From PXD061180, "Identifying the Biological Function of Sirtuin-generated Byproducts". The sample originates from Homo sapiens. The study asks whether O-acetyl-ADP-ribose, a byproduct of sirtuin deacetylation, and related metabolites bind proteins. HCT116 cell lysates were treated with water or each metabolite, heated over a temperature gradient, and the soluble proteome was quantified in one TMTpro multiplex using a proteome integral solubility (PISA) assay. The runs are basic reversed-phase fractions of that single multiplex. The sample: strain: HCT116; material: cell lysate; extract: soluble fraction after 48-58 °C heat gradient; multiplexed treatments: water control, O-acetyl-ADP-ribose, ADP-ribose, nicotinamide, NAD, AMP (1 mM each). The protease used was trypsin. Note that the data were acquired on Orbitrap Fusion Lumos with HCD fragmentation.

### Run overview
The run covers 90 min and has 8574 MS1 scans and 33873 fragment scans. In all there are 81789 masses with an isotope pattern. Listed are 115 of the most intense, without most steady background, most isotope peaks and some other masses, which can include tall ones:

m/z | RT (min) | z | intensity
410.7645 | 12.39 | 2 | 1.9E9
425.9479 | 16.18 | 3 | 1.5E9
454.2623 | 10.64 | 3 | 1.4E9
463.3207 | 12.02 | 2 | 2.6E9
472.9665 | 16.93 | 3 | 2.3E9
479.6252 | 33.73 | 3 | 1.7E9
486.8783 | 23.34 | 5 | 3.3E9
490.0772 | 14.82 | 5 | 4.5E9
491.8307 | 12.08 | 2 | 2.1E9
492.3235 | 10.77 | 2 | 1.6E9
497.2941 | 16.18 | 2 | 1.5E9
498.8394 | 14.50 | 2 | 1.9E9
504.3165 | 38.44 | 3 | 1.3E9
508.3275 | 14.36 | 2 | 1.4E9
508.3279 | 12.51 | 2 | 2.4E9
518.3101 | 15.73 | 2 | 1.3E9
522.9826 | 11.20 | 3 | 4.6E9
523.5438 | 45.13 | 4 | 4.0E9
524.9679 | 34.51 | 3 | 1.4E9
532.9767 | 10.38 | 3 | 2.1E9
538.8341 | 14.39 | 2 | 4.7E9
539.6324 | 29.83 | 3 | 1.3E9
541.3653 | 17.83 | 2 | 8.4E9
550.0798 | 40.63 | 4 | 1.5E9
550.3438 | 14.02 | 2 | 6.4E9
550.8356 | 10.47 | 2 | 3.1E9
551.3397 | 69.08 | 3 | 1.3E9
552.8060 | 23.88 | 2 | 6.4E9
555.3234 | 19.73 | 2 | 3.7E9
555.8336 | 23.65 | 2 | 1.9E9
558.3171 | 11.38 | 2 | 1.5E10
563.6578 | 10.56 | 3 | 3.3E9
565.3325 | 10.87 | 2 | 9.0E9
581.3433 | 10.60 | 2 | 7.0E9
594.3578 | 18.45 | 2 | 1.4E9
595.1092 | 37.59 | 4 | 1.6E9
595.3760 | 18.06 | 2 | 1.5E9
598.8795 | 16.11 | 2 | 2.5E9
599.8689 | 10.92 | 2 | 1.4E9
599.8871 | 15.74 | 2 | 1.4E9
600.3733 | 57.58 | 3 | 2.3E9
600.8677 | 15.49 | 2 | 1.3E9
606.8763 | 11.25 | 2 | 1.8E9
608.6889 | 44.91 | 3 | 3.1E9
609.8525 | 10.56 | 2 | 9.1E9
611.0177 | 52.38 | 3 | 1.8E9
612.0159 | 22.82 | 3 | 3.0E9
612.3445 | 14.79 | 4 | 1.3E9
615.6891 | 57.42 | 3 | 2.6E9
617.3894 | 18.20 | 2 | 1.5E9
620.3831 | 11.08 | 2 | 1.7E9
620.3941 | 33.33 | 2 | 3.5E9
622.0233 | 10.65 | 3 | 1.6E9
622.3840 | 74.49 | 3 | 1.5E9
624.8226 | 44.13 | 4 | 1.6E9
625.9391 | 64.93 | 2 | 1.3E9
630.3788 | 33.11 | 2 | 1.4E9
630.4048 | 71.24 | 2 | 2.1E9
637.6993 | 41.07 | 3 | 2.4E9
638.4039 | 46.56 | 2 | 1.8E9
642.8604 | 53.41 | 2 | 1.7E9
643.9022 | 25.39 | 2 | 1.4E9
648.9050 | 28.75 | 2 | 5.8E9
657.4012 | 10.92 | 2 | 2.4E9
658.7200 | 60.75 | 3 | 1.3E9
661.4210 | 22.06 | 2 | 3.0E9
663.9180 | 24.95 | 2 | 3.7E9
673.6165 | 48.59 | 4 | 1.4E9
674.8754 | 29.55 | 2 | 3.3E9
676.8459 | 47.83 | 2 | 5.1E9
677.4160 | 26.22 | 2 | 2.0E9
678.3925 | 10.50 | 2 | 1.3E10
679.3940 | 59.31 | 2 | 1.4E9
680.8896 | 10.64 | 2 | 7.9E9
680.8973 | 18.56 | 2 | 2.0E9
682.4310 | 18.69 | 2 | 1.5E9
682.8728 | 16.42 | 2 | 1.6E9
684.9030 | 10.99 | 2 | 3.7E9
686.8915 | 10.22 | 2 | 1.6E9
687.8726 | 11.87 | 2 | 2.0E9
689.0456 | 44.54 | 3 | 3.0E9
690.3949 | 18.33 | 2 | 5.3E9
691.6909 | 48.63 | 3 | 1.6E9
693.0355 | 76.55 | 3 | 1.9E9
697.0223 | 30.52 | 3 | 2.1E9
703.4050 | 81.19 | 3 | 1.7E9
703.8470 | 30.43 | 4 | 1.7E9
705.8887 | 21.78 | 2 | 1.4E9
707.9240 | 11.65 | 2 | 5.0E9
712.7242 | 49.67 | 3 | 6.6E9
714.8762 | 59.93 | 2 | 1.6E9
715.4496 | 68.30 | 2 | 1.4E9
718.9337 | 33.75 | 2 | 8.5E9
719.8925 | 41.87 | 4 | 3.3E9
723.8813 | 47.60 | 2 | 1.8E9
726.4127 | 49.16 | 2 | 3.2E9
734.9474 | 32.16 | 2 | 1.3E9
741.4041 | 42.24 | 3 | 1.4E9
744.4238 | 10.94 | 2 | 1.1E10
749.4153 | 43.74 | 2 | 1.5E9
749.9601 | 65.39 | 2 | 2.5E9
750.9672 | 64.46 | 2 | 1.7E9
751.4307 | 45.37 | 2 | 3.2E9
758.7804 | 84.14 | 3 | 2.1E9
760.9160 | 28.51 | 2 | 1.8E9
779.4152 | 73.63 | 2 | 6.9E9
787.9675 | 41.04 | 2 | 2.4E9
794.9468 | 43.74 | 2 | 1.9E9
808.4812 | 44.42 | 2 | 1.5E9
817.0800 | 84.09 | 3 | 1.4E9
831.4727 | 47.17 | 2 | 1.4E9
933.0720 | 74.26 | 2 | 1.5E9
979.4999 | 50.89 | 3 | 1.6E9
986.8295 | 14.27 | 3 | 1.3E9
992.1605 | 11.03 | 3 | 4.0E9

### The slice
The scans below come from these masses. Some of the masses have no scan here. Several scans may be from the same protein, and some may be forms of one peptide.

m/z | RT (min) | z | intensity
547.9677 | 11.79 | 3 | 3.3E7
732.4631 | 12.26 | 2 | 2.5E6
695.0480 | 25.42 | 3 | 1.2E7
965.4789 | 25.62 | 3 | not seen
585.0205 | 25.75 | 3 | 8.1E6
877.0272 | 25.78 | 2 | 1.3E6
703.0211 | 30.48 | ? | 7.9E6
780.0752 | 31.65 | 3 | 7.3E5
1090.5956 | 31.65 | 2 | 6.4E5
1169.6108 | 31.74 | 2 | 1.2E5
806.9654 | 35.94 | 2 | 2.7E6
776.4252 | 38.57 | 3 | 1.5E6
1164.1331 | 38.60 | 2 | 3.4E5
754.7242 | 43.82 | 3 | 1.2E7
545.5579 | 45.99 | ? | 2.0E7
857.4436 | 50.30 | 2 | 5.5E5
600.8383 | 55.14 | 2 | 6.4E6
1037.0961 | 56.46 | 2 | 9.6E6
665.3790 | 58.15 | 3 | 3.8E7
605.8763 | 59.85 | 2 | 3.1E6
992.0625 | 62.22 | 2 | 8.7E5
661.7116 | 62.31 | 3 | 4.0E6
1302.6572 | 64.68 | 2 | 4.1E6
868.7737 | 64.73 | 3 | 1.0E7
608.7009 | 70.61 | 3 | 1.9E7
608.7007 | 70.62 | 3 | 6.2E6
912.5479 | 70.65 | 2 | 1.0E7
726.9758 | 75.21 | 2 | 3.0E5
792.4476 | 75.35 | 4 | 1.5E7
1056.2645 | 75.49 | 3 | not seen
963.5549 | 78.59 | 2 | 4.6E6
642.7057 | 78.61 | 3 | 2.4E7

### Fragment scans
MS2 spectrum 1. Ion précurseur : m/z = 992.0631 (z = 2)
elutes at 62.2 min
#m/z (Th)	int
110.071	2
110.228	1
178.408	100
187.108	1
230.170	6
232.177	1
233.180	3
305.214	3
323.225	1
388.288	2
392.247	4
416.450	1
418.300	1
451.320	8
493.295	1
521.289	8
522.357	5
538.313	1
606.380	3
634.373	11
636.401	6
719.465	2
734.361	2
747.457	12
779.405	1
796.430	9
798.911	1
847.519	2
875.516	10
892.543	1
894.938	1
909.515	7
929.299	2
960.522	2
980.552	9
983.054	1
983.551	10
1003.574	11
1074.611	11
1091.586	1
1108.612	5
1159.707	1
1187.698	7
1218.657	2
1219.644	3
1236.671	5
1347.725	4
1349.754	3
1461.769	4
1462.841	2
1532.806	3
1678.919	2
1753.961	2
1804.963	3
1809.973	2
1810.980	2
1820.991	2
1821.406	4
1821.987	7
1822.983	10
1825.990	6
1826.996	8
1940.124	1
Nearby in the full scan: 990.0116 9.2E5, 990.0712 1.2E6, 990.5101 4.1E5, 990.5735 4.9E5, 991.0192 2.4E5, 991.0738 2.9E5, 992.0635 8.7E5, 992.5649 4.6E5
Ion assignments: 305.214 tag ion, 392.247 b1, 451.320 y1, 493.295 a2, 521.289 b2, 522.357 y2, 606.380 a3, 634.373 b3, 636.401 y3, 719.465 a4, 747.457 b4, 779.405 y4-NH3, 796.430 y4, 847.519 a5, 875.516 b5, 909.515 y5, 980.552 y6, 983.054 prec-H2O(2+), 983.551 prec-NH3(2+), 1003.574 b6, 1074.611 b7, 1091.586 y7-NH3, 1108.612 y7, 1159.707 a8, 1187.698 b8, 1219.644 y8-NH3, 1236.671 y8, 1347.725 b9, 1349.754 y9, 1461.769 b10, 1462.841 y10, 1532.806 b11
Putative peptide: [TMTpro]-SELLQQALC[Carbamidomethyl]NAK[TMTpro]
Probability correct: 0.99
Could also be: nothing close
From: Dystonin (DST, Q03001)

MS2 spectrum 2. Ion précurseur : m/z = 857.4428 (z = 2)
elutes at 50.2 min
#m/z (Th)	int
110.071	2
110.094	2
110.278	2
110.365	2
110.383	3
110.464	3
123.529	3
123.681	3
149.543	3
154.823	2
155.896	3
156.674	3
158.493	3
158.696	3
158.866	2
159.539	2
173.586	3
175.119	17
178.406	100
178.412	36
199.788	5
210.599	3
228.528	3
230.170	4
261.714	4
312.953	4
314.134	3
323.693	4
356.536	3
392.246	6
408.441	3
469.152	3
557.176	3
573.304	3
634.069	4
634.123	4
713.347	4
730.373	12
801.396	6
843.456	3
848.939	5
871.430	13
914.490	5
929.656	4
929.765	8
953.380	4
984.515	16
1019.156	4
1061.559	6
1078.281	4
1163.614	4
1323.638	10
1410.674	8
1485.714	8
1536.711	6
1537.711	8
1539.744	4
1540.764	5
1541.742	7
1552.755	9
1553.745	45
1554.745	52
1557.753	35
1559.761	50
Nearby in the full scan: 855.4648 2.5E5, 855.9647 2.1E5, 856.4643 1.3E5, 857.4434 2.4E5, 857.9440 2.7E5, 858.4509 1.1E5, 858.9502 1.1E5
Ion assignments: 175.119 y1, 392.246 b1, 713.347 y6-NH3, 730.373 y6, 843.456 y7, 871.430 b5, 914.490 y8, 984.515 b6, 1061.559 y9
Putative peptide: [TMTpro]-SC[Carbamidomethyl]TFALPSELER
Probability correct: 0.99
Could also be: nothing close
From: Cullin-1 (CUL1, Q13616)

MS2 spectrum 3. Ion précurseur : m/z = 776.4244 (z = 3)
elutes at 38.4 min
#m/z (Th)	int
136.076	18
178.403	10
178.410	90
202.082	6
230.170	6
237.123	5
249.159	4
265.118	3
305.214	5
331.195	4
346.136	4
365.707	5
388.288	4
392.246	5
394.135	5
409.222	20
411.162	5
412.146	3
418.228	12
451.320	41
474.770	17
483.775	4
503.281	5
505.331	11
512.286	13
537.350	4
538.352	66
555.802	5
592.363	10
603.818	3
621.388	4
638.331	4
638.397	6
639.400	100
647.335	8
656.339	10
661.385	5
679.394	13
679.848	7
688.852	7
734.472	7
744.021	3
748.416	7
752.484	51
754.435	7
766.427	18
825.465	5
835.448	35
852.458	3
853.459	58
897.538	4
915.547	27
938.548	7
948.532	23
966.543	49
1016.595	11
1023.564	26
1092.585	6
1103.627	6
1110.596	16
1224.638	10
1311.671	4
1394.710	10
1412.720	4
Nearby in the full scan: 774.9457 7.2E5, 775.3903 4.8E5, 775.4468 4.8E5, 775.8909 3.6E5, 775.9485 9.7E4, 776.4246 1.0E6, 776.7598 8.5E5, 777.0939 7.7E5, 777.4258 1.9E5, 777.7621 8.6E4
Ion assignments: 136.076 immonium Y, 202.082 int(SN), 237.123 int(TY-CO), 265.118 int(TY), 305.214 tag ion, 346.136 int(GSNS), 392.246 b1, 451.320 y1, 505.331 b2, 538.352 y2, 592.363 b3, 621.388 y3-H2O, 639.400 y3, 661.385 b4-H2O, 679.394 b4, 734.472 y4-H2O, 748.416 b5-H2O, 752.484 y4, 766.427 b5, 825.465 a6, 835.448 b6-H2O, 853.459 b6, 897.538 y5-H2O, 915.547 y5, 938.548 a7, 948.532 b7-H2O, 966.543 b7, 1016.595 y6, 1023.564 b8, 1092.585 b9-H2O, 1103.627 y7, 1110.596 b9, 1224.638 b10, 1311.671 b11, 1394.710 b12-H2O, 1412.720 b12
Putative peptide: [TMTpro]-SLSSSSIGSNSTYLTSK[TMTpro]
Probability correct: 0.99
Could also be: nothing close
From: Adhesion G-protein coupled receptor G6 (ADGRG6, Q86SQ4)

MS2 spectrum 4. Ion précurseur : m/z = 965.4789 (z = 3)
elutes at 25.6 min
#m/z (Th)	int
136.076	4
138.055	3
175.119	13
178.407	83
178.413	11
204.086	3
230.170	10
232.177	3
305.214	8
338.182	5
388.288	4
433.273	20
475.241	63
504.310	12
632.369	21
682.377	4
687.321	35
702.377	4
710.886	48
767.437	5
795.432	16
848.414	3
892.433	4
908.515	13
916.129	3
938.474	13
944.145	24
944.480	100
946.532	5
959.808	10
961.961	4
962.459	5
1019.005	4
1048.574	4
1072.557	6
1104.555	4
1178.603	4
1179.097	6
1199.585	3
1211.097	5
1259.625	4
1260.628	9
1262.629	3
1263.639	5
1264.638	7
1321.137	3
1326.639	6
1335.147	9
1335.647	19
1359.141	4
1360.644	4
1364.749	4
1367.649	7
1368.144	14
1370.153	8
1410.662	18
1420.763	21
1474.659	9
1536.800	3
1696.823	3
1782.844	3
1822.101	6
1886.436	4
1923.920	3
Ion assignments: 136.076 immonium Y, 175.119 y1, 305.214 tag ion, 338.182 y2, 433.273 b1, 475.241 y3, 504.310 b2, 632.369 b3, 682.377 y8(2+), 687.321 y5, 702.377 y9-NH3(2+), 710.886 y9(2+), 767.437 a4, 795.432 b4, 848.414 y11(2+), 908.515 b5, 944.145 prec-CH4SO(3+), 959.808 prec-NH3(3+), 1048.574 b7-CH4SO, 1104.555 b14(2+), 1410.662 b10-CH4SO, 1420.763 y9, 1474.659 b10, 1782.844 y12
Putative peptide: [TMTpro]-QAQYLGM[Oxidation]SC[Carbamidomethyl]DGPFK[TMTpro]PDHYR
Probability correct: 0.99
Could also be: nothing close
From: Adenosylhomocysteinase (AHCY, P23526)

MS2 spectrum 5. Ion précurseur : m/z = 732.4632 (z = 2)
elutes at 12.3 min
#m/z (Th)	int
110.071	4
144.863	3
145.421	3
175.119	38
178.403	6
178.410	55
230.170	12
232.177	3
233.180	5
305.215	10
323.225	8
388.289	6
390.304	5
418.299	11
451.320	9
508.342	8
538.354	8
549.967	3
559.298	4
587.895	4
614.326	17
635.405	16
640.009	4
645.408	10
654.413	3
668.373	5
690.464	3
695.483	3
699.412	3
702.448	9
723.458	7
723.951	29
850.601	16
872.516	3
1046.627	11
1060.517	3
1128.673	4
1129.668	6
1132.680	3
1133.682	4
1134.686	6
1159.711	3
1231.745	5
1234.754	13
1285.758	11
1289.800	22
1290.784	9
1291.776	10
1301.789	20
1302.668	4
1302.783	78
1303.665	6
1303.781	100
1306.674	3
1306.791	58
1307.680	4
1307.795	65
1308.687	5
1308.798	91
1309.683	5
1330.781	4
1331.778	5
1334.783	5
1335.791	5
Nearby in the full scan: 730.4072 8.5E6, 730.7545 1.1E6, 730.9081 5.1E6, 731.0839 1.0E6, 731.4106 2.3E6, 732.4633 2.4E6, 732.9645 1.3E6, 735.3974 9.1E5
Ion assignments: 175.119 y1, 305.215 tag ion, 390.304 a1, 418.299 b1, 538.354 b4(2+), 587.895 b5(2+), 614.326 y5, 645.408 b6(2+), 723.458 prec-H2O(2+), 723.951 prec-NH3(2+), 850.601 b2, 1046.627 y6, 1289.800 b6
Putative peptide: [TMTpro]-IK[TMTpro]PQVDR
Probability correct: 0.95
Could also be: nothing close
From: Adenosylhomocysteinase (AHCY, P23526)

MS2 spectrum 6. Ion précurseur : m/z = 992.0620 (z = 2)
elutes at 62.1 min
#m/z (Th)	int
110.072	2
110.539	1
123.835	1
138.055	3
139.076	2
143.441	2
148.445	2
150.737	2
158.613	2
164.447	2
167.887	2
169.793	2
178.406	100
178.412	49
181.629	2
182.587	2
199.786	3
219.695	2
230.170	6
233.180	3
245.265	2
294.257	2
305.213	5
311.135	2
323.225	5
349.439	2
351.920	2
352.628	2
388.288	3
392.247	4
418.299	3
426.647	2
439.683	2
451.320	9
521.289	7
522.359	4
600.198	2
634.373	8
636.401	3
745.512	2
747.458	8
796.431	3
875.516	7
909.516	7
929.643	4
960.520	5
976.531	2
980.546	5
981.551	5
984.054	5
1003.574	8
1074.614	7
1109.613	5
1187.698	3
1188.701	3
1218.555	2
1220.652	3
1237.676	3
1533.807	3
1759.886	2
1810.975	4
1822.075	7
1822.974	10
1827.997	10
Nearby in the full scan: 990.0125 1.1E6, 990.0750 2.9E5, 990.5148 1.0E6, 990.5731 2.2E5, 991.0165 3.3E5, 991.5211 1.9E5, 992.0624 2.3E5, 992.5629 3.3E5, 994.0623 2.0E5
Same precursor as scan 1 and at about the same time. Recurring here: that scan's b7, b8, y1, y2, y3, y4, y5 and y6.
Ion assignments: 305.213 tag ion, 392.247 b1, 451.320 y1, 521.289 b2, 522.359 y2, 634.373 b3, 636.401 y3, 747.458 b4, 796.431 y4, 875.516 b5, 909.516 y5, 980.546 y6, 981.551 y6 iso1, 1003.574 b6, 1074.614 b7, 1187.698 b8, 1188.701 b8 iso1
Putative peptide: [TMTpro]-SELLQQALC[Carbamidomethyl]NAK[TMTpro]
Probability correct: 0.99
Could also be: nothing close
From: Dystonin (DST, Q03001)

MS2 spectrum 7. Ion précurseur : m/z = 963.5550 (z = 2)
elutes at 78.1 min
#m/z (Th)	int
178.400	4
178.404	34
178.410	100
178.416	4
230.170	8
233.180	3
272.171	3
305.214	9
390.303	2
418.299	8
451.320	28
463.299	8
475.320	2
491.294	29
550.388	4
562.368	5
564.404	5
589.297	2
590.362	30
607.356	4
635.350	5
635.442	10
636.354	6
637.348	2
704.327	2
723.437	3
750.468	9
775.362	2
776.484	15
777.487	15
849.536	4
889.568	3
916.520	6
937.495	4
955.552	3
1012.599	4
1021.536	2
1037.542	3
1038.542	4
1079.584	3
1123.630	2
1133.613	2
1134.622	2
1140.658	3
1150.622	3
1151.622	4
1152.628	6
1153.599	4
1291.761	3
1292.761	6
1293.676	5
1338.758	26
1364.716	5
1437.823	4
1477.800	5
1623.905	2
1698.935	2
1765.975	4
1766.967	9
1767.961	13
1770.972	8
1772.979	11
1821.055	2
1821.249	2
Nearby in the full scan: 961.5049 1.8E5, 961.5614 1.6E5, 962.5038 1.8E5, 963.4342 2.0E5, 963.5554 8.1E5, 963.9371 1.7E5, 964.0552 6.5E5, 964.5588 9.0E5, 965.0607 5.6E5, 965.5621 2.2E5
Ion assignments: 305.214 tag ion, 390.303 a1, 418.299 b1, 451.320 y1, 475.320 b2, 550.388 y2, 607.356 a3, 635.350 b3, 776.484 y4, 777.487 y4 iso1, 889.568 y5, 1037.542 b7, 1150.622 b8, 1151.622 b8 iso1, 1152.628 b8 iso2, 1291.761 y9
Putative peptide: [TMTpro]-LGC[Carbamidomethyl]PGFTLPEVK[TMTpro]
Probability correct: 0.90
Could also be: nothing close
From: Glutamate--cysteine ligase catalytic subunit (GCLC, P48506)

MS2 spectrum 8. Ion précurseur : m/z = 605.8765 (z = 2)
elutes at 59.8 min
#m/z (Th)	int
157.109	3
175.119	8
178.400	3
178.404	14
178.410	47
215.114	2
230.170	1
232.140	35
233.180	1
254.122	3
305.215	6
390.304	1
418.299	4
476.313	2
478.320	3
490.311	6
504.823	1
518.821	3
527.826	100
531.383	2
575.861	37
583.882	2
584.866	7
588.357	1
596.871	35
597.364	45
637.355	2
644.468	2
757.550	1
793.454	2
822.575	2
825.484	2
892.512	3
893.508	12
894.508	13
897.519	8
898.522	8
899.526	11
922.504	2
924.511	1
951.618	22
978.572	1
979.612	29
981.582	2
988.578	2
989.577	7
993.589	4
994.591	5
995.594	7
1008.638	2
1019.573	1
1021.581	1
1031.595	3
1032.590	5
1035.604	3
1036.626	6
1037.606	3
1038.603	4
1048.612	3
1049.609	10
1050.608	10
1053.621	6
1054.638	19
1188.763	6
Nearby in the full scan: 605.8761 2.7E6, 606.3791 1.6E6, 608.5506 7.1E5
Ion assignments: 157.109 y1-H2O, 175.119 y1, 215.114 y2-NH3, 232.140 y2, 305.215 tag ion, 390.304 a1, 418.299 b1, 531.383 b2, 596.871 prec-H2O(2+), 597.364 prec-NH3(2+), 644.468 b3, 757.550 b4, 793.454 y7, 951.618 a6, 979.612 b6, 1008.638 a7, 1036.626 b7
Putative peptide: [TMTpro]-IILLAEGR with a sodium ion in place of a proton (+21.982 Da); the site is not settled
Probability correct: 0.90
Could also be: nothing close
From: Adenosylhomocysteinase (AHCY, P23526)

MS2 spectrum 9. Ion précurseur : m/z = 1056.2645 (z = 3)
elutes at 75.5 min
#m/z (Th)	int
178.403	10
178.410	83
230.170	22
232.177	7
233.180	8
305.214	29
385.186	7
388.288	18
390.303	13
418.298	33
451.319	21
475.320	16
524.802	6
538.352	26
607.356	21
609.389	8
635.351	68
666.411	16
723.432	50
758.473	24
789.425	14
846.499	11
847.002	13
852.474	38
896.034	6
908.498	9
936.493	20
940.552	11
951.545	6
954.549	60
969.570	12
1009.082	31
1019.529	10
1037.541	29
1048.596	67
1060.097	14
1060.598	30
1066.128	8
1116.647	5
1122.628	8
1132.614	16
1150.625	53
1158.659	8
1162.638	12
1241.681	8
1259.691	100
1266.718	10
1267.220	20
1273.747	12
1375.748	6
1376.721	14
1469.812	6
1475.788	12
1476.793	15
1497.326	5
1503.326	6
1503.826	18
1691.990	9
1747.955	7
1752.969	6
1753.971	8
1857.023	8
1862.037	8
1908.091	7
Against scan 7, the neutral mass is about 1240.68 Da heavier. The peaks in common include scan 7's b1, b2, b3, b7, b8 and y1.
Ion assignments: 305.214 tag ion, 390.303 a1, 418.298 b1, 451.319 y1, 475.320 b2, 524.802 y8(2+), 538.352 y2, 607.356 a3, 609.389 y3, 635.351 b3, 666.411 y4, 723.432 y5, 758.473 int(PEVK[TMTpro]), 789.425 b5, 846.499 y11(2+), 847.002 y11(2+) iso1, 852.474 y6, 896.034 y12(2+), 908.498 a6, 936.493 b6, 951.545 y7, 954.549 b12(2+), 969.570 int(PEVK[TMTpro]PN), 1009.082 y14(2+), 1019.529 b7-H2O, 1037.541 b7, 1048.596 y8, 1060.097 b14(2+), 1060.598 b14(2+) iso1, 1122.628 a8, 1132.614 b8-H2O, 1150.625 b8, 1162.638 y9, 1241.681 y10-H2O, 1259.691 y10, 1266.718 y19(2+), 1267.220 y19(2+) iso1, 1376.721 b10, 1475.788 b11, 1476.793 b11 iso1, 1691.990 y11, 1908.091 b12
Putative peptide: [TMTpro]-LGC[Carbamidomethyl]PGFTLPEVK[TMTpro]PNPVEGGASK[TMTpro]
Probability correct: 0.99
Could also be: nothing close
From: Glutamate--cysteine ligase catalytic subunit (GCLC, P48506)

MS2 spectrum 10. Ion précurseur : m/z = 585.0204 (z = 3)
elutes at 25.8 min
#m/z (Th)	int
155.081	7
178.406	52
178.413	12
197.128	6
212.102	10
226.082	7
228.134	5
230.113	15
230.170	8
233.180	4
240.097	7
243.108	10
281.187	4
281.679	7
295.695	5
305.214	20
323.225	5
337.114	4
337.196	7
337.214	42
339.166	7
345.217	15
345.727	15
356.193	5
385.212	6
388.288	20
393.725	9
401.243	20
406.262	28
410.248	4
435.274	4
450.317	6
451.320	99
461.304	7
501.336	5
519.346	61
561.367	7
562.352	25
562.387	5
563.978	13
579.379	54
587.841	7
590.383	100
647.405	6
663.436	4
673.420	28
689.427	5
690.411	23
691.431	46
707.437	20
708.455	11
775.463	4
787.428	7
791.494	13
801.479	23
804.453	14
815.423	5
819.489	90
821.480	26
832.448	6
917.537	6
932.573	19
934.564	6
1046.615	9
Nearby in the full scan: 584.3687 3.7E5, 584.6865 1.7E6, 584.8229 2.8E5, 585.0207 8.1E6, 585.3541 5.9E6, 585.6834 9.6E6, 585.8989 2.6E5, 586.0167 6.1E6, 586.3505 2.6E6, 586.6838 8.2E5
Ion assignments: 212.102 int(TQ-H2O), 228.134 int(LN), 230.113 int(TQ), 243.108 int(NQ), 281.679 y2-NH3(2+), 305.214 tag ion, 356.193 int(QLN), 406.262 b1, 451.320 y1, 501.336 b2-H2O, 519.346 b2, 561.367 y2-H2O, 562.352 y2-NH3, 562.387 a3, 579.379 y2, 590.383 b3, 663.436 a4, 673.420 b4-H2O, 689.427 y3-H2O, 690.411 y3-NH3, 691.431 b4, 707.437 y3, 791.494 a5, 801.479 b5-H2O, 804.453 y4-NH3, 819.489 b5, 821.480 y4, 917.537 y5-NH3, 932.573 b6, 934.564 y5, 1046.615 b7
Putative peptide: [TMTpro]-TLATQLNQQK[TMTpro]
Probability correct: 0.99
Could also be: nothing close
From: Dystonin (DST, Q03001)

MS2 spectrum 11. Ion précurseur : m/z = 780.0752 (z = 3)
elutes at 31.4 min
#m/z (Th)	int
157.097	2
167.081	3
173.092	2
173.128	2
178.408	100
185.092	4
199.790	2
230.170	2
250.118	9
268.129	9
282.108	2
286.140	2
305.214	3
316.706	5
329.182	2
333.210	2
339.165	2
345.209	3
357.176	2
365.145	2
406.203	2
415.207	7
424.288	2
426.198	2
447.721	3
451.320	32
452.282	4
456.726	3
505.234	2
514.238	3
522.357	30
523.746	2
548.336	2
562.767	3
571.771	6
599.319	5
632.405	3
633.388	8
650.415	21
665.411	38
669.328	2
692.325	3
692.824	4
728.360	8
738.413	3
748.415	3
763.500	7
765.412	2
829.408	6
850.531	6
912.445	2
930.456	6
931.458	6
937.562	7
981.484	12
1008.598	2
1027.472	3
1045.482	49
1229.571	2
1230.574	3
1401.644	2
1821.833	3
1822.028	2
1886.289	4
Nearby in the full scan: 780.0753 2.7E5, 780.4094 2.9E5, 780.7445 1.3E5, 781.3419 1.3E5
Ion assignments: 157.097 int(PS-CO), 167.081 int(PS-H2O), 173.092 int(TA), 185.092 int(PS), 268.129 int(PST-H2O), 286.140 int(PST), 305.214 tag ion, 329.182 int(SLQ), 357.176 int(PSTA), 424.288 a1, 451.320 y1, 452.282 b1, 522.357 y2, 599.319 b2, 632.405 y3-H2O, 633.388 y3-NH3, 650.415 y3, 728.360 b3, 763.500 y4, 765.412 b4-CH4SO, 829.408 b4, 850.531 y5, 912.445 b5-H2O, 930.456 b5, 931.458 b5 iso1, 937.562 y6, 981.484 b6-CH4SO, 1008.598 y7, 1027.472 b6-H2O, 1045.482 b6, 1229.571 b8, 1230.574 b8 iso1, 1401.644 b10
Putative peptide: [TMTpro]-FM[Oxidation]ETTDPSTASSLQAK[TMTpro]
Probability correct: 0.99
Could also be: nothing close
From: Dystonin (DST, Q03001)

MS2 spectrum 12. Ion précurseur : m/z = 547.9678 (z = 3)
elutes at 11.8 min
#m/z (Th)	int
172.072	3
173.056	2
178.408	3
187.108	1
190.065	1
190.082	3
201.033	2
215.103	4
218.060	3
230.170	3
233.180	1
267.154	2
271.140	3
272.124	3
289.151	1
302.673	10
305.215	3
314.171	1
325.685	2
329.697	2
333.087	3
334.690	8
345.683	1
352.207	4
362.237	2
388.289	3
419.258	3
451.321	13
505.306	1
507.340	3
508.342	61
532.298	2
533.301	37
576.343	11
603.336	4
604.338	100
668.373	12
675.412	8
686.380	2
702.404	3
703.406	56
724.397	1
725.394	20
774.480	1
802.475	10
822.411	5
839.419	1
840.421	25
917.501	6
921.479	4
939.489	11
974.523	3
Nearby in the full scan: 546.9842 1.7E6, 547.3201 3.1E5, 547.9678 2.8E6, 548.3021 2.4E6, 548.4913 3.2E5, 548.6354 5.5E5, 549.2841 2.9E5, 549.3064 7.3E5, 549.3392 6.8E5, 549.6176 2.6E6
Ion assignments: 172.072 int(GN), 173.056 int(DG), 187.108 int(VD-CO), 190.065 int(GC[Carbamidomethyl]-CO), 215.103 int(VD), 218.060 int(GC[Carbamidomethyl]), 272.124 int(VDG), 305.215 tag ion, 314.171 int(VVD), 333.087 int(DGC[Carbamidomethyl]), 334.690 y3(2+), 362.237 b1, 419.258 b2, 451.321 y1, 505.306 a3, 508.342 y2, 533.301 b3, 576.343 a4, 604.338 b4, 668.373 y3, 675.412 a5, 686.380 b5-NH3, 703.406 b5, 725.394 y4, 774.480 a6, 802.475 b6, 822.411 y5-H2O, 840.421 y5, 917.501 b7, 921.479 y6-H2O, 939.489 y6, 974.523 b8
Putative peptide: [TMTpro]-GGNAVVDGC[Carbamidomethyl]GK[TMTpro]
Probability correct: 0.99
Could also be: nothing close
From: Glutamate--cysteine ligase catalytic subunit (GCLC, P48506)

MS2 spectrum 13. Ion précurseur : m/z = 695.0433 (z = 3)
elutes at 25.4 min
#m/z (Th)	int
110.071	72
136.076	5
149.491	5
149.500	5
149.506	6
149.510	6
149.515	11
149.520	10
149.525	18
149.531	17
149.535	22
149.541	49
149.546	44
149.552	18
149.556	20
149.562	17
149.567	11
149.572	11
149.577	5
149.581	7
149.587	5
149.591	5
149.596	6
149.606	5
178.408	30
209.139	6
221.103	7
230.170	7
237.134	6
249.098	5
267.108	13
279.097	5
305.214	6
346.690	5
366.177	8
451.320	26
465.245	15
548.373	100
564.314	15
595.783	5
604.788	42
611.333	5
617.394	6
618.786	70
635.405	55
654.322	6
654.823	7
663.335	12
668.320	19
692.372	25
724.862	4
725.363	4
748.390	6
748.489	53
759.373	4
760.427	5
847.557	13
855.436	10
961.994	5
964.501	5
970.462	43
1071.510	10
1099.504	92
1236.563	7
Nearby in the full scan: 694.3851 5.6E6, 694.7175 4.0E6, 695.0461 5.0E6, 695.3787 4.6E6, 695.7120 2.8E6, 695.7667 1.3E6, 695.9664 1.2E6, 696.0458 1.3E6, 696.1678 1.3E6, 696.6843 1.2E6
Ion assignments: 110.071 immonium H, 136.076 immonium Y, 209.139 int(HV-CO), 237.134 int(HV), 249.098 int(EH-H2O), 267.108 int(EH), 279.097 int(YD), 305.214 tag ion, 366.177 int(EHV), 451.320 y1, 465.245 b1, 548.373 y2, 564.314 b2, 617.394 y3-H2O, 618.786 b7(2+), 635.405 y3, 668.320 b8(2+), 692.372 b3, 724.862 b9(2+), 725.363 b9(2+) iso1, 748.489 y4, 759.373 b10-H2O(2+), 847.557 y5, 855.436 b4, 970.462 b5, 1071.510 a6, 1099.504 b6, 1236.563 b7
Putative peptide: [TMTpro]-C[Carbamidomethyl]VQYDEHVISPK[TMTpro]
Probability correct: 0.99
Could also be: nothing close
From: Glucocorticoid modulatory element-binding protein 2 (GMEB2, Q9UKD1)

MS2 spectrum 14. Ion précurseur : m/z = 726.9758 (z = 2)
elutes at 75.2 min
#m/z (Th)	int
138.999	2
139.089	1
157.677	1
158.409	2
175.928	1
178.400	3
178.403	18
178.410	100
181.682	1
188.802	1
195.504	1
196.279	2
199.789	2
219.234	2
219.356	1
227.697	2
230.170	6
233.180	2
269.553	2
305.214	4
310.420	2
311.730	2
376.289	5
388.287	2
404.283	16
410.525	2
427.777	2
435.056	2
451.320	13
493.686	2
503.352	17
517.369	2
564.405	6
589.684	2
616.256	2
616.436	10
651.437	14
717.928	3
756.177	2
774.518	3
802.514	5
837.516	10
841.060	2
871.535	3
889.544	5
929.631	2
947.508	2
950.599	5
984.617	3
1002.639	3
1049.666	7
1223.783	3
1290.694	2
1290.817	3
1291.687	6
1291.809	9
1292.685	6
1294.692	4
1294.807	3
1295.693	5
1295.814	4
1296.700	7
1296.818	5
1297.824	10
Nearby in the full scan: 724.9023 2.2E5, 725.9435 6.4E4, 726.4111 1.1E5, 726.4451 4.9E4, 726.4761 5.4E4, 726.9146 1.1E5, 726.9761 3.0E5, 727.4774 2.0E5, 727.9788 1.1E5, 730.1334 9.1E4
Ion assignments: 305.214 tag ion, 376.289 a1, 404.283 b1, 451.320 y1, 503.352 b2, 564.405 y2, 616.436 b3, 651.437 y3, 774.518 a4, 802.514 b4, 837.516 y4, 871.535 b5-H2O, 889.544 b5, 950.599 y5, 984.617 b6-H2O, 1002.639 b6, 1049.666 y6
Putative peptide: [TMTpro]-VVIWSIK[TMTpro]
Probability correct: 0.99
Could also be: nothing close
From: AP-1 complex subunit mu-2 (AP1M2, Q9Y6Q5)

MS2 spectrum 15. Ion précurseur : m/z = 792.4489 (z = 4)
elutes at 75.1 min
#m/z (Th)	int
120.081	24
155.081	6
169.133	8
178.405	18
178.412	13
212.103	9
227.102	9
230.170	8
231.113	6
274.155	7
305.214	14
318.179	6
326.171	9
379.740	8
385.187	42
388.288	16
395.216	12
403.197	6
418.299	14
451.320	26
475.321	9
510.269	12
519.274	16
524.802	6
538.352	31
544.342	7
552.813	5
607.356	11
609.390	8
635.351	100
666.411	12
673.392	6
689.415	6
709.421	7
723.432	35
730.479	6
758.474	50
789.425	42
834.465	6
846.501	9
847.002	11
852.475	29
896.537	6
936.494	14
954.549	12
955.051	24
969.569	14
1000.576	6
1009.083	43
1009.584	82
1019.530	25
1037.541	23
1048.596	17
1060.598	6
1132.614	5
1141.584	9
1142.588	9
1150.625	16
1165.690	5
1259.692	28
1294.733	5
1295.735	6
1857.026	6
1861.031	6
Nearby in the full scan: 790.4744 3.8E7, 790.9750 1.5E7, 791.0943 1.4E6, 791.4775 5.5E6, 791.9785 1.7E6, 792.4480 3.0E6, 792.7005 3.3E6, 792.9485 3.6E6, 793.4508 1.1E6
The same neutral mass as scan 9, in a different charge state and at about the same time. The peaks in common include that scan's y4, y5, y6, y8, y8(2+), y10, y11(2+) and y14(2+).
Ion assignments: 120.081 immonium F, 155.081 int(PG), 212.103 int(PN), 227.102 int(PE), 305.214 tag ion, 326.171 int(PEV), 403.197 int(PGFT), 418.299 b1, 451.320 y1, 475.321 b2, 524.802 y8(2+), 538.352 y2, 607.356 a3, 609.390 y3, 635.351 b3, 666.411 y4, 723.432 y5, 758.474 int(PEVK[TMTpro]), 789.425 b5, 834.465 y6-H2O, 846.501 y11(2+), 847.002 y11(2+) iso1, 852.475 y6, 936.494 b6, 954.549 b12(2+), 955.051 b12(2+) iso1, 969.569 int(PEVK[TMTpro]PN), 1000.576 y14-NH3(2+), 1009.083 y14(2+), 1009.584 y14(2+) iso1, 1019.530 b7-H2O, 1037.541 b7, 1048.596 y8, 1132.614 b8-H2O, 1150.625 b8, 1259.692 y10
Putative peptide: [TMTpro]-LGC[Carbamidomethyl]PGFTLPEVK[TMTpro]PNPVEGGASK[TMTpro]
Probability correct: 0.99
Could also be: nothing close
From: Glutamate--cysteine ligase catalytic subunit (GCLC, P48506)

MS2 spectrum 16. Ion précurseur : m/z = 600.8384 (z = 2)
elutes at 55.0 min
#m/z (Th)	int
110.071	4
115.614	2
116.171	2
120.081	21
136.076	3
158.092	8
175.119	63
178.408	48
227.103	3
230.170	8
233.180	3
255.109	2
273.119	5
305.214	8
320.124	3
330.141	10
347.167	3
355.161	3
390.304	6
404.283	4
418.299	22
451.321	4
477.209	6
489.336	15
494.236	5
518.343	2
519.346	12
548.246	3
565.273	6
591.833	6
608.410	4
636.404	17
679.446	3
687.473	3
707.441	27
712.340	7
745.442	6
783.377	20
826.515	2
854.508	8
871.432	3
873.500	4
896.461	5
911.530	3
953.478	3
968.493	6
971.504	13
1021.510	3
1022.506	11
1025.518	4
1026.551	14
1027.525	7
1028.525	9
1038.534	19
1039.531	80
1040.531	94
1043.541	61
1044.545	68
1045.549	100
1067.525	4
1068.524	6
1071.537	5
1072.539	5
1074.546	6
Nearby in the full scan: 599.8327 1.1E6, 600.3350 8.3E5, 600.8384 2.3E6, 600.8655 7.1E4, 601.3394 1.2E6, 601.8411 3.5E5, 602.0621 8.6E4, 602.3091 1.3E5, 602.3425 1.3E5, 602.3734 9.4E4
Ion assignments: 120.081 immonium F, 158.092 y1-NH3, 175.119 y1, 273.119 y2-NH3, 305.214 tag ion, 320.124 int(FGD), 330.141 y3-NH3, 347.167 y3, 390.304 a1, 418.299 b1, 477.209 y4-NH3, 489.336 b2, 494.236 y4, 548.246 y5-NH3, 565.273 y5, 591.833 prec-H2O(2+), 608.410 a3, 636.404 b3, 679.446 a4, 707.441 b4, 712.340 y6, 783.377 y7, 826.515 a5, 854.508 b5, 911.530 b6, 1026.551 b7
Putative peptide: [TMTpro]-LAFAFGDR
Probability correct: 0.99
Could also be: nothing close
From: Dystroglycan 1 (DAG1, Q14118)

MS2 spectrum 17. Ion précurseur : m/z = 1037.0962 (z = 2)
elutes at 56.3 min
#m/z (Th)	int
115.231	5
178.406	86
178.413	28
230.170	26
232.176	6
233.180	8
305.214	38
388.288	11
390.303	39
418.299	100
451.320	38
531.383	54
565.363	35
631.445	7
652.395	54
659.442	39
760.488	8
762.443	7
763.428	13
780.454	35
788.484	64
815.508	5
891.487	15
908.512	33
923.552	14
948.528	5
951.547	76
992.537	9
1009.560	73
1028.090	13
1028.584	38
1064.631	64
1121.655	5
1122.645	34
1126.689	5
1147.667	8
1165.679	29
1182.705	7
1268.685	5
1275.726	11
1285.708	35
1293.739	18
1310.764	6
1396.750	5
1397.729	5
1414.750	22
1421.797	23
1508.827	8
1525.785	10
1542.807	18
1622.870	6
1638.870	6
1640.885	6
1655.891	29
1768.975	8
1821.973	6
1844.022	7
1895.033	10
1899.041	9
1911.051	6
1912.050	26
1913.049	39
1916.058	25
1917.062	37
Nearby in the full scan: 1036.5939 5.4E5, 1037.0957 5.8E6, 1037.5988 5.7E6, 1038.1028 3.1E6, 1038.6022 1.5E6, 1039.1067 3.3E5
Ion assignments: 305.214 tag ion, 390.303 a1, 418.299 b1, 451.320 y1, 531.383 b2, 565.363 y2, 631.445 a3, 652.395 y3, 659.442 b3, 760.488 a4, 762.443 y4-H2O, 763.428 y4-NH3, 780.454 y4, 788.484 b4, 891.487 y5-NH3, 908.512 y5, 923.552 a5, 951.547 b5, 992.537 y6-NH3, 1009.560 y6, 1028.090 prec-H2O(2+), 1028.584 prec-NH3(2+), 1064.631 b6, 1122.645 y7, 1147.667 b7-H2O, 1165.679 b7, 1268.685 y8-NH3, 1275.726 b8-H2O, 1285.708 y8, 1293.739 b8, 1396.750 y9-H2O, 1397.729 y9-NH3, 1414.750 y9, 1421.797 b9, 1508.827 b10, 1525.785 y10-NH3, 1542.807 y10, 1622.870 b11, 1638.870 y11-NH3, 1655.891 y11
Putative peptide: [TMTpro]-ILQEYITQQSNK[TMTpro]
Probability correct: 0.99
Could also be: nothing close
From: AP-1 complex subunit mu-2 (AP1M2, Q9Y6Q5)

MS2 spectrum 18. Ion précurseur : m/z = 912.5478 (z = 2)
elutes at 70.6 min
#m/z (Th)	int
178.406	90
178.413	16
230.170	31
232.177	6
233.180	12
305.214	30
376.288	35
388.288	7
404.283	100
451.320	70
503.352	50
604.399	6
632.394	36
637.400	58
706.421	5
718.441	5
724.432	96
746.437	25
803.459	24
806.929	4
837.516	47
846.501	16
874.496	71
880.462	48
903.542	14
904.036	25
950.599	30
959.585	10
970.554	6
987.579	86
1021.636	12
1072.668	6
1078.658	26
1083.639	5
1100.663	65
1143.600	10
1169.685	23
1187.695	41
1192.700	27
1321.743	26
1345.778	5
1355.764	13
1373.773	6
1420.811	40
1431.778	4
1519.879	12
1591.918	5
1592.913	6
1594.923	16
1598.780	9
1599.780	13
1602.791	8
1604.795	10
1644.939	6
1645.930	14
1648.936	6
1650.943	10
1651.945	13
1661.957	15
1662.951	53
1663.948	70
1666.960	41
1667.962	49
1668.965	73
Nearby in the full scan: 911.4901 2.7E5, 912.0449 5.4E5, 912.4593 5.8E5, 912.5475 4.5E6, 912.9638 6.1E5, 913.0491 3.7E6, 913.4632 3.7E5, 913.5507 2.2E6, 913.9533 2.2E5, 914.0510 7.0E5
Ion assignments: 305.214 tag ion, 376.288 a1, 404.283 b1, 451.320 y1, 503.352 b2, 604.399 a3, 632.394 b3, 637.400 y2, 706.421 y3-H2O, 718.441 a4, 724.432 y3, 746.437 b4, 803.459 b5, 837.516 y4, 846.501 a6, 874.496 b6, 903.542 prec-H2O(2+), 904.036 prec-NH3(2+), 950.599 y5, 959.585 a7, 970.554 b7-NH3, 987.579 b7, 1021.636 y6, 1072.668 a8, 1078.658 y7, 1083.639 b8-NH3, 1100.663 b8, 1169.685 b9-H2O, 1187.695 b9, 1192.700 y8, 1321.743 y9, 1345.778 a10, 1355.764 b10-H2O, 1373.773 b10, 1420.811 y10
Putative peptide: [TMTpro]-VVENGALLSWK[TMTpro]
Probability correct: 0.99
Could also be: nothing close
From: Dystroglycan 1 (DAG1, Q14118)

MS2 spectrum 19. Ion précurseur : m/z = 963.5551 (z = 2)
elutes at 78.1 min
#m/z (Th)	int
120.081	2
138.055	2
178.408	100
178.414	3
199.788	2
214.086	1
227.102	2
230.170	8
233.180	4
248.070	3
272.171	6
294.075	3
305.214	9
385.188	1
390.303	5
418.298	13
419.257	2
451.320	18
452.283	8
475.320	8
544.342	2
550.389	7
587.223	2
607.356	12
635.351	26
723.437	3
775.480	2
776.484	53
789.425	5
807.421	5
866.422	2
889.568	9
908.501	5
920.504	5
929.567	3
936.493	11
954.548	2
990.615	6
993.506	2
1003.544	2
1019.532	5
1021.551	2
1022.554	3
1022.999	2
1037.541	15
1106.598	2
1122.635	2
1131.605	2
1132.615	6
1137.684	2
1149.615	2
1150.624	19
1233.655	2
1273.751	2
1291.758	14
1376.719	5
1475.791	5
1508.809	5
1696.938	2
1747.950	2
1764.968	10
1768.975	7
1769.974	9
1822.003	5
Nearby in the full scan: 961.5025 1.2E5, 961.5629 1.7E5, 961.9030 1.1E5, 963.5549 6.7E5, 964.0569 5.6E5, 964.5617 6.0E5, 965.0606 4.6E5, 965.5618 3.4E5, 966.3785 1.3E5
The same precursor as scan 7 and at about the same time. The peaks in common include scan 7's b3, b7, b8, y1, y2, y4, y5 and y9.
Ion assignments: 120.081 immonium F, 227.102 int(PE), 305.214 tag ion, 390.303 a1, 418.298 b1, 451.320 y1, 475.320 b2, 550.389 y2, 607.356 a3, 635.351 b3, 776.484 y4, 789.425 b5, 889.568 y5, 908.501 a6, 936.493 b6, 954.548 prec-H2O(2+), 990.615 y6, 1019.532 b7-H2O, 1037.541 b7, 1122.635 a8, 1132.615 b8-H2O, 1137.684 y7, 1150.624 b8, 1273.751 y9-H2O, 1291.758 y9, 1376.719 b10, 1475.791 b11, 1508.809 y11
Putative peptide: [TMTpro]-LGC[Carbamidomethyl]PGFTLPEVK[TMTpro]
Probability correct: 0.99
Could also be: nothing close
From: Glutamate--cysteine ligase catalytic subunit (GCLC, P48506)

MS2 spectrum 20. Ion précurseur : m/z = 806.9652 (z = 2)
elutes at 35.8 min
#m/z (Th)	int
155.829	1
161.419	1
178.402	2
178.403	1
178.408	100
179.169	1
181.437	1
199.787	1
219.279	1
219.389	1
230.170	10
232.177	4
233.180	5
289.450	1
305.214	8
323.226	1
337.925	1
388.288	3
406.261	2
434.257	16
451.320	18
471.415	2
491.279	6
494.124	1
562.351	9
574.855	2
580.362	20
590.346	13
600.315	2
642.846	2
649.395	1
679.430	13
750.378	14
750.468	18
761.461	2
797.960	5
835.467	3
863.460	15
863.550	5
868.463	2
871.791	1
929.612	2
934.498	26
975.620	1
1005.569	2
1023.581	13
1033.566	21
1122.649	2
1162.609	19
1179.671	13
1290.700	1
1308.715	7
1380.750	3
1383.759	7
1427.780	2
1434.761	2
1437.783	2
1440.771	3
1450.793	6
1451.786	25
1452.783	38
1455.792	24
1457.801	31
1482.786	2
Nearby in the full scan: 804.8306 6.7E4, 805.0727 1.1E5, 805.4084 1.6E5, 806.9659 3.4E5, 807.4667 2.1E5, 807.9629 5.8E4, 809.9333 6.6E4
Ion assignments: nothing assigned
Putative peptide: unidentified

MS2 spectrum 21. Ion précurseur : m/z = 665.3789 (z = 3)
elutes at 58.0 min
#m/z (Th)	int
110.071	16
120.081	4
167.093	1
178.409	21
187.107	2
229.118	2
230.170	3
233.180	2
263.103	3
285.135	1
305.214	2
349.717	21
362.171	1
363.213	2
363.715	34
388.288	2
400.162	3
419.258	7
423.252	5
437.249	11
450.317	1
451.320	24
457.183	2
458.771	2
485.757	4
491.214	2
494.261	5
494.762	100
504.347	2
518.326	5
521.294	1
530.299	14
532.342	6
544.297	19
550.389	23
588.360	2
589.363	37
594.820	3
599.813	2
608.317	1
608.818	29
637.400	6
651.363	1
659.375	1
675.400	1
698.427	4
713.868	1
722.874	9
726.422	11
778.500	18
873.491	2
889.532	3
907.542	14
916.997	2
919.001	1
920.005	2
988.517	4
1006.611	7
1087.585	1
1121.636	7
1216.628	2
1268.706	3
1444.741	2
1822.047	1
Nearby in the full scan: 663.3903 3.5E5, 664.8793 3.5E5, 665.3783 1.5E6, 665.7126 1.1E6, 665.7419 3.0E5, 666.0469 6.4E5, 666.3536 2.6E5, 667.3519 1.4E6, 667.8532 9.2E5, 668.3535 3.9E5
Ion assignments: 110.071 immonium H, 120.081 immonium F, 229.118 int(VE), 263.103 int(FD), 285.135 int(HF), 305.214 tag ion, 362.171 int(FDV), 363.715 b4(2+), 400.162 int(HFD), 419.258 b1, 437.249 b5(2+), 451.320 y1, 457.183 int(GHFD), 485.757 b6-H2O(2+), 491.214 int(FDVE), 494.762 b6(2+), 504.347 a2, 532.342 b2, 544.297 b7(2+), 550.389 y2, 589.363 b3, 599.813 b8-H2O(2+), 608.818 b8(2+), 659.375 prec-H2O(3+), 698.427 a4, 713.868 b10-H2O(2+), 722.874 b10(2+), 726.422 b4, 778.500 y4, 873.491 b5, 889.532 y5-H2O, 907.542 y5, 988.517 b6, 1006.611 y6, 1087.585 b7, 1121.636 y7, 1216.628 b8, 1268.706 y8, 1444.741 b10
Putative peptide: [TMTpro]-NIGHFDVEIDVK[TMTpro]
Probability correct: 0.99
Could also be: nothing close
From: Adenosylhomocysteinase (AHCY, P23526)

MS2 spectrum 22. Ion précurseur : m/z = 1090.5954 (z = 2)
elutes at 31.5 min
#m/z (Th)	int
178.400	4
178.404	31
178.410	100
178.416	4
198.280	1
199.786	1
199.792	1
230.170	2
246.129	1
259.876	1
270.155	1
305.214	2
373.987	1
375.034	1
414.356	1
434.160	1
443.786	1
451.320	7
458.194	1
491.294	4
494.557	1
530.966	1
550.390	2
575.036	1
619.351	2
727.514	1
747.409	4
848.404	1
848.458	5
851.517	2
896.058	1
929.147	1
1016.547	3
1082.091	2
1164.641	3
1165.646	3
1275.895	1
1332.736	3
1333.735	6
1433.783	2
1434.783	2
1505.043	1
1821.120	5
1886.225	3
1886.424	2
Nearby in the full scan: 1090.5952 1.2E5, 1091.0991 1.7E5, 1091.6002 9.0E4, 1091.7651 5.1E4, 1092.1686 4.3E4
Ion assignments: 305.214 tag ion, 451.320 y1, 491.294 b1, 550.390 y2, 619.351 b2, 747.409 b3, 848.458 b4, 851.517 y5, 1016.547 b6, 1082.091 prec-NH3(2+), 1164.641 y8, 1165.646 y8 iso1, 1332.736 y10, 1433.783 y11, 1434.783 y11 iso1
Putative peptide: [TMTpro]-WQQTPAPTDTEAVK[TMTpro]
Probability correct: 0.99
Could also be: nothing close
From: Dystonin (DST, Q03001)

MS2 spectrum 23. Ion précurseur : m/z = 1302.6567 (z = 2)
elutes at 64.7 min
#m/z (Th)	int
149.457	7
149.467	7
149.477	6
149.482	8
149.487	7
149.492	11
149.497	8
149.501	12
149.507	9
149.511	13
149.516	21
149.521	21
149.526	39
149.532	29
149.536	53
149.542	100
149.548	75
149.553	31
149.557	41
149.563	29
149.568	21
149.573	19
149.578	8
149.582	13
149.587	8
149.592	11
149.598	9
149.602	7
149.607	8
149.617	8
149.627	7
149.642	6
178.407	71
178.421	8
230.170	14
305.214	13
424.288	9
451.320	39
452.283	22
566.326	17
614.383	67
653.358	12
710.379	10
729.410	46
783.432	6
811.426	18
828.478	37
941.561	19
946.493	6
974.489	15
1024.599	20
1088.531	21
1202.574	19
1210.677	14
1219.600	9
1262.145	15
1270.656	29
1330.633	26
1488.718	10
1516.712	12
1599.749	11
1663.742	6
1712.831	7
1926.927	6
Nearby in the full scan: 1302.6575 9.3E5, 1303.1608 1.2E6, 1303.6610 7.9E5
Ion assignments: 305.214 tag ion, 424.288 a1, 451.320 y1, 452.283 b1, 566.326 b2, 614.383 y2, 653.358 b3, 710.379 b4, 729.410 y3, 783.432 a5, 811.426 b5, 828.478 y4, 941.561 y5, 946.493 a6, 974.489 b6, 1024.599 y6-CH4SO, 1088.531 b7, 1202.574 b8, 1210.677 y7-CH4SO, 1270.656 prec-CH4SO(2+), 1330.633 b9, 1488.718 a10, 1516.712 b10, 1599.749 b11-CH4SO, 1663.742 b11, 1712.831 b12-CH4SO, 1926.927 b14-CH4SO
Putative peptide: [TMTpro]-FNSGTYNNQWM[Oxidation]IVDYK[TMTpro]
Probability correct: 0.99
Could also be: nothing close
From: Putative phospholipase B-like 2 (PLBD2, Q8NHP8)

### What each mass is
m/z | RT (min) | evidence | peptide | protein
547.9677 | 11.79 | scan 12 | [TMTpro]-GGNAVVDGC[Carbamidomethyl]GK[TMTpro] | GCLC
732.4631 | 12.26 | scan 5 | [TMTpro]-IK[TMTpro]PQVDR | AHCY
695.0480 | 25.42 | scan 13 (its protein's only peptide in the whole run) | [TMTpro]-C[Carbamidomethyl]VQYDEHVISPK[TMTpro] | GMEB2 (rests on one peptide)
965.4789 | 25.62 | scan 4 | [TMTpro]-QAQYLGM[Oxidation]SC[Carbamidomethyl]DGPFK[TMTpro]PDHYR | AHCY
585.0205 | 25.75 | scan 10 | [TMTpro]-TLATQLNQQK[TMTpro] | DST
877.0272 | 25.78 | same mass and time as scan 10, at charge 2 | [TMTpro]-TLATQLNQQK[TMTpro] | DST
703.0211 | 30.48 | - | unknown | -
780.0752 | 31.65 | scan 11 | [TMTpro]-FM[Oxidation]ETTDPSTASSLQAK[TMTpro] | DST
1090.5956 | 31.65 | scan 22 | [TMTpro]-WQQTPAPTDTEAVK[TMTpro] | DST
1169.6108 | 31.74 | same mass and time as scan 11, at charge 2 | [TMTpro]-FM[Oxidation]ETTDPSTASSLQAK[TMTpro] | DST
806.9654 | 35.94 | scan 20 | unknown | -
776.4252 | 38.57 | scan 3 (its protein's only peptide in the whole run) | [TMTpro]-SLSSSSIGSNSTYLTSK[TMTpro] | ADGRG6 (rests on one peptide)
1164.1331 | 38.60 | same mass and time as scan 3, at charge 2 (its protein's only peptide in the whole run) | [TMTpro]-SLSSSSIGSNSTYLTSK[TMTpro] | ADGRG6 (rests on one peptide)
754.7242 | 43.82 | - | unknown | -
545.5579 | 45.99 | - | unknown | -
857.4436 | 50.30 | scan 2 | [TMTpro]-SC[Carbamidomethyl]TFALPSELER | CUL1
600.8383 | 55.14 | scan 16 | [TMTpro]-LAFAFGDR | DAG1
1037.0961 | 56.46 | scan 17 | [TMTpro]-ILQEYITQQSNK[TMTpro] | AP1M2
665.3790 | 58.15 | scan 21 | [TMTpro]-NIGHFDVEIDVK[TMTpro] | AHCY
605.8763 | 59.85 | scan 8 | [TMTpro]-IILLAEGR plus a sodium ion in place of a proton (+21.982 Da), site not determined | AHCY
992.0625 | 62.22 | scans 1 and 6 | [TMTpro]-SELLQQALC[Carbamidomethyl]NAK[TMTpro] | DST
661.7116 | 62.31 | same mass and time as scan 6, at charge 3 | [TMTpro]-SELLQQALC[Carbamidomethyl]NAK[TMTpro] | DST
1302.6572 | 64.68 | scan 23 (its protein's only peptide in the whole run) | [TMTpro]-FNSGTYNNQWM[Oxidation]IVDYK[TMTpro] | PLBD2 (rests on one peptide)
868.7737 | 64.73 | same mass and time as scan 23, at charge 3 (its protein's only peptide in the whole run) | [TMTpro]-FNSGTYNNQWM[Oxidation]IVDYK[TMTpro] | PLBD2 (rests on one peptide)
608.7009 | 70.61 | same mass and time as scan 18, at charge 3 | [TMTpro]-VVENGALLSWK[TMTpro] | DAG1
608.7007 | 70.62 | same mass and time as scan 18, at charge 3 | [TMTpro]-VVENGALLSWK[TMTpro] | DAG1
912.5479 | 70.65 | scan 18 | [TMTpro]-VVENGALLSWK[TMTpro] | DAG1
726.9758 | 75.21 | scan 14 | [TMTpro]-VVIWSIK[TMTpro] | AP1M2
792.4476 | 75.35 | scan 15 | [TMTpro]-LGC[Carbamidomethyl]PGFTLPEVK[TMTpro]PNPVEGGASK[TMTpro] | GCLC
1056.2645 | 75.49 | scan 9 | [TMTpro]-LGC[Carbamidomethyl]PGFTLPEVK[TMTpro]PNPVEGGASK[TMTpro] | GCLC
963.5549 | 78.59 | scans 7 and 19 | [TMTpro]-LGC[Carbamidomethyl]PGFTLPEVK[TMTpro] | GCLC
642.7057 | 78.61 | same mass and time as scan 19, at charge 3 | [TMTpro]-LGC[Carbamidomethyl]PGFTLPEVK[TMTpro] | GCLC

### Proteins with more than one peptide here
- Scans 1, 6, 10, 11 and 22: 4 peptides of Dystonin (DST, Q03001). These scans cover residues 1326-1335, 4224-4239, 4539-4552 and 5602-5613 of its 7570 residues.
- Scans 4, 5, 8 and 21: 4 peptides of Adenosylhomocysteinase (AHCY, P23526). These scans cover residues 298-309, 321-327, 336-343 and 413-431 of its 432 residues.
- Scans 7, 9, 12, 15 and 19: 3 peptides of Glutamate--cysteine ligase catalytic subunit (GCLC, P48506). These scans cover residues 150-171 and 493-503 of its 637 residues.
- Scans 14 and 17: 2 peptides of AP-1 complex subunit mu-2 (AP1M2, Q9Y6Q5). These scans cover residues 130-141 and 340-346 of its 423 residues.
- Scans 16 and 18: 2 peptides of Dystroglycan 1 (DAG1, Q14118). These scans cover residues 251-261 and 633-640 of its 895 residues.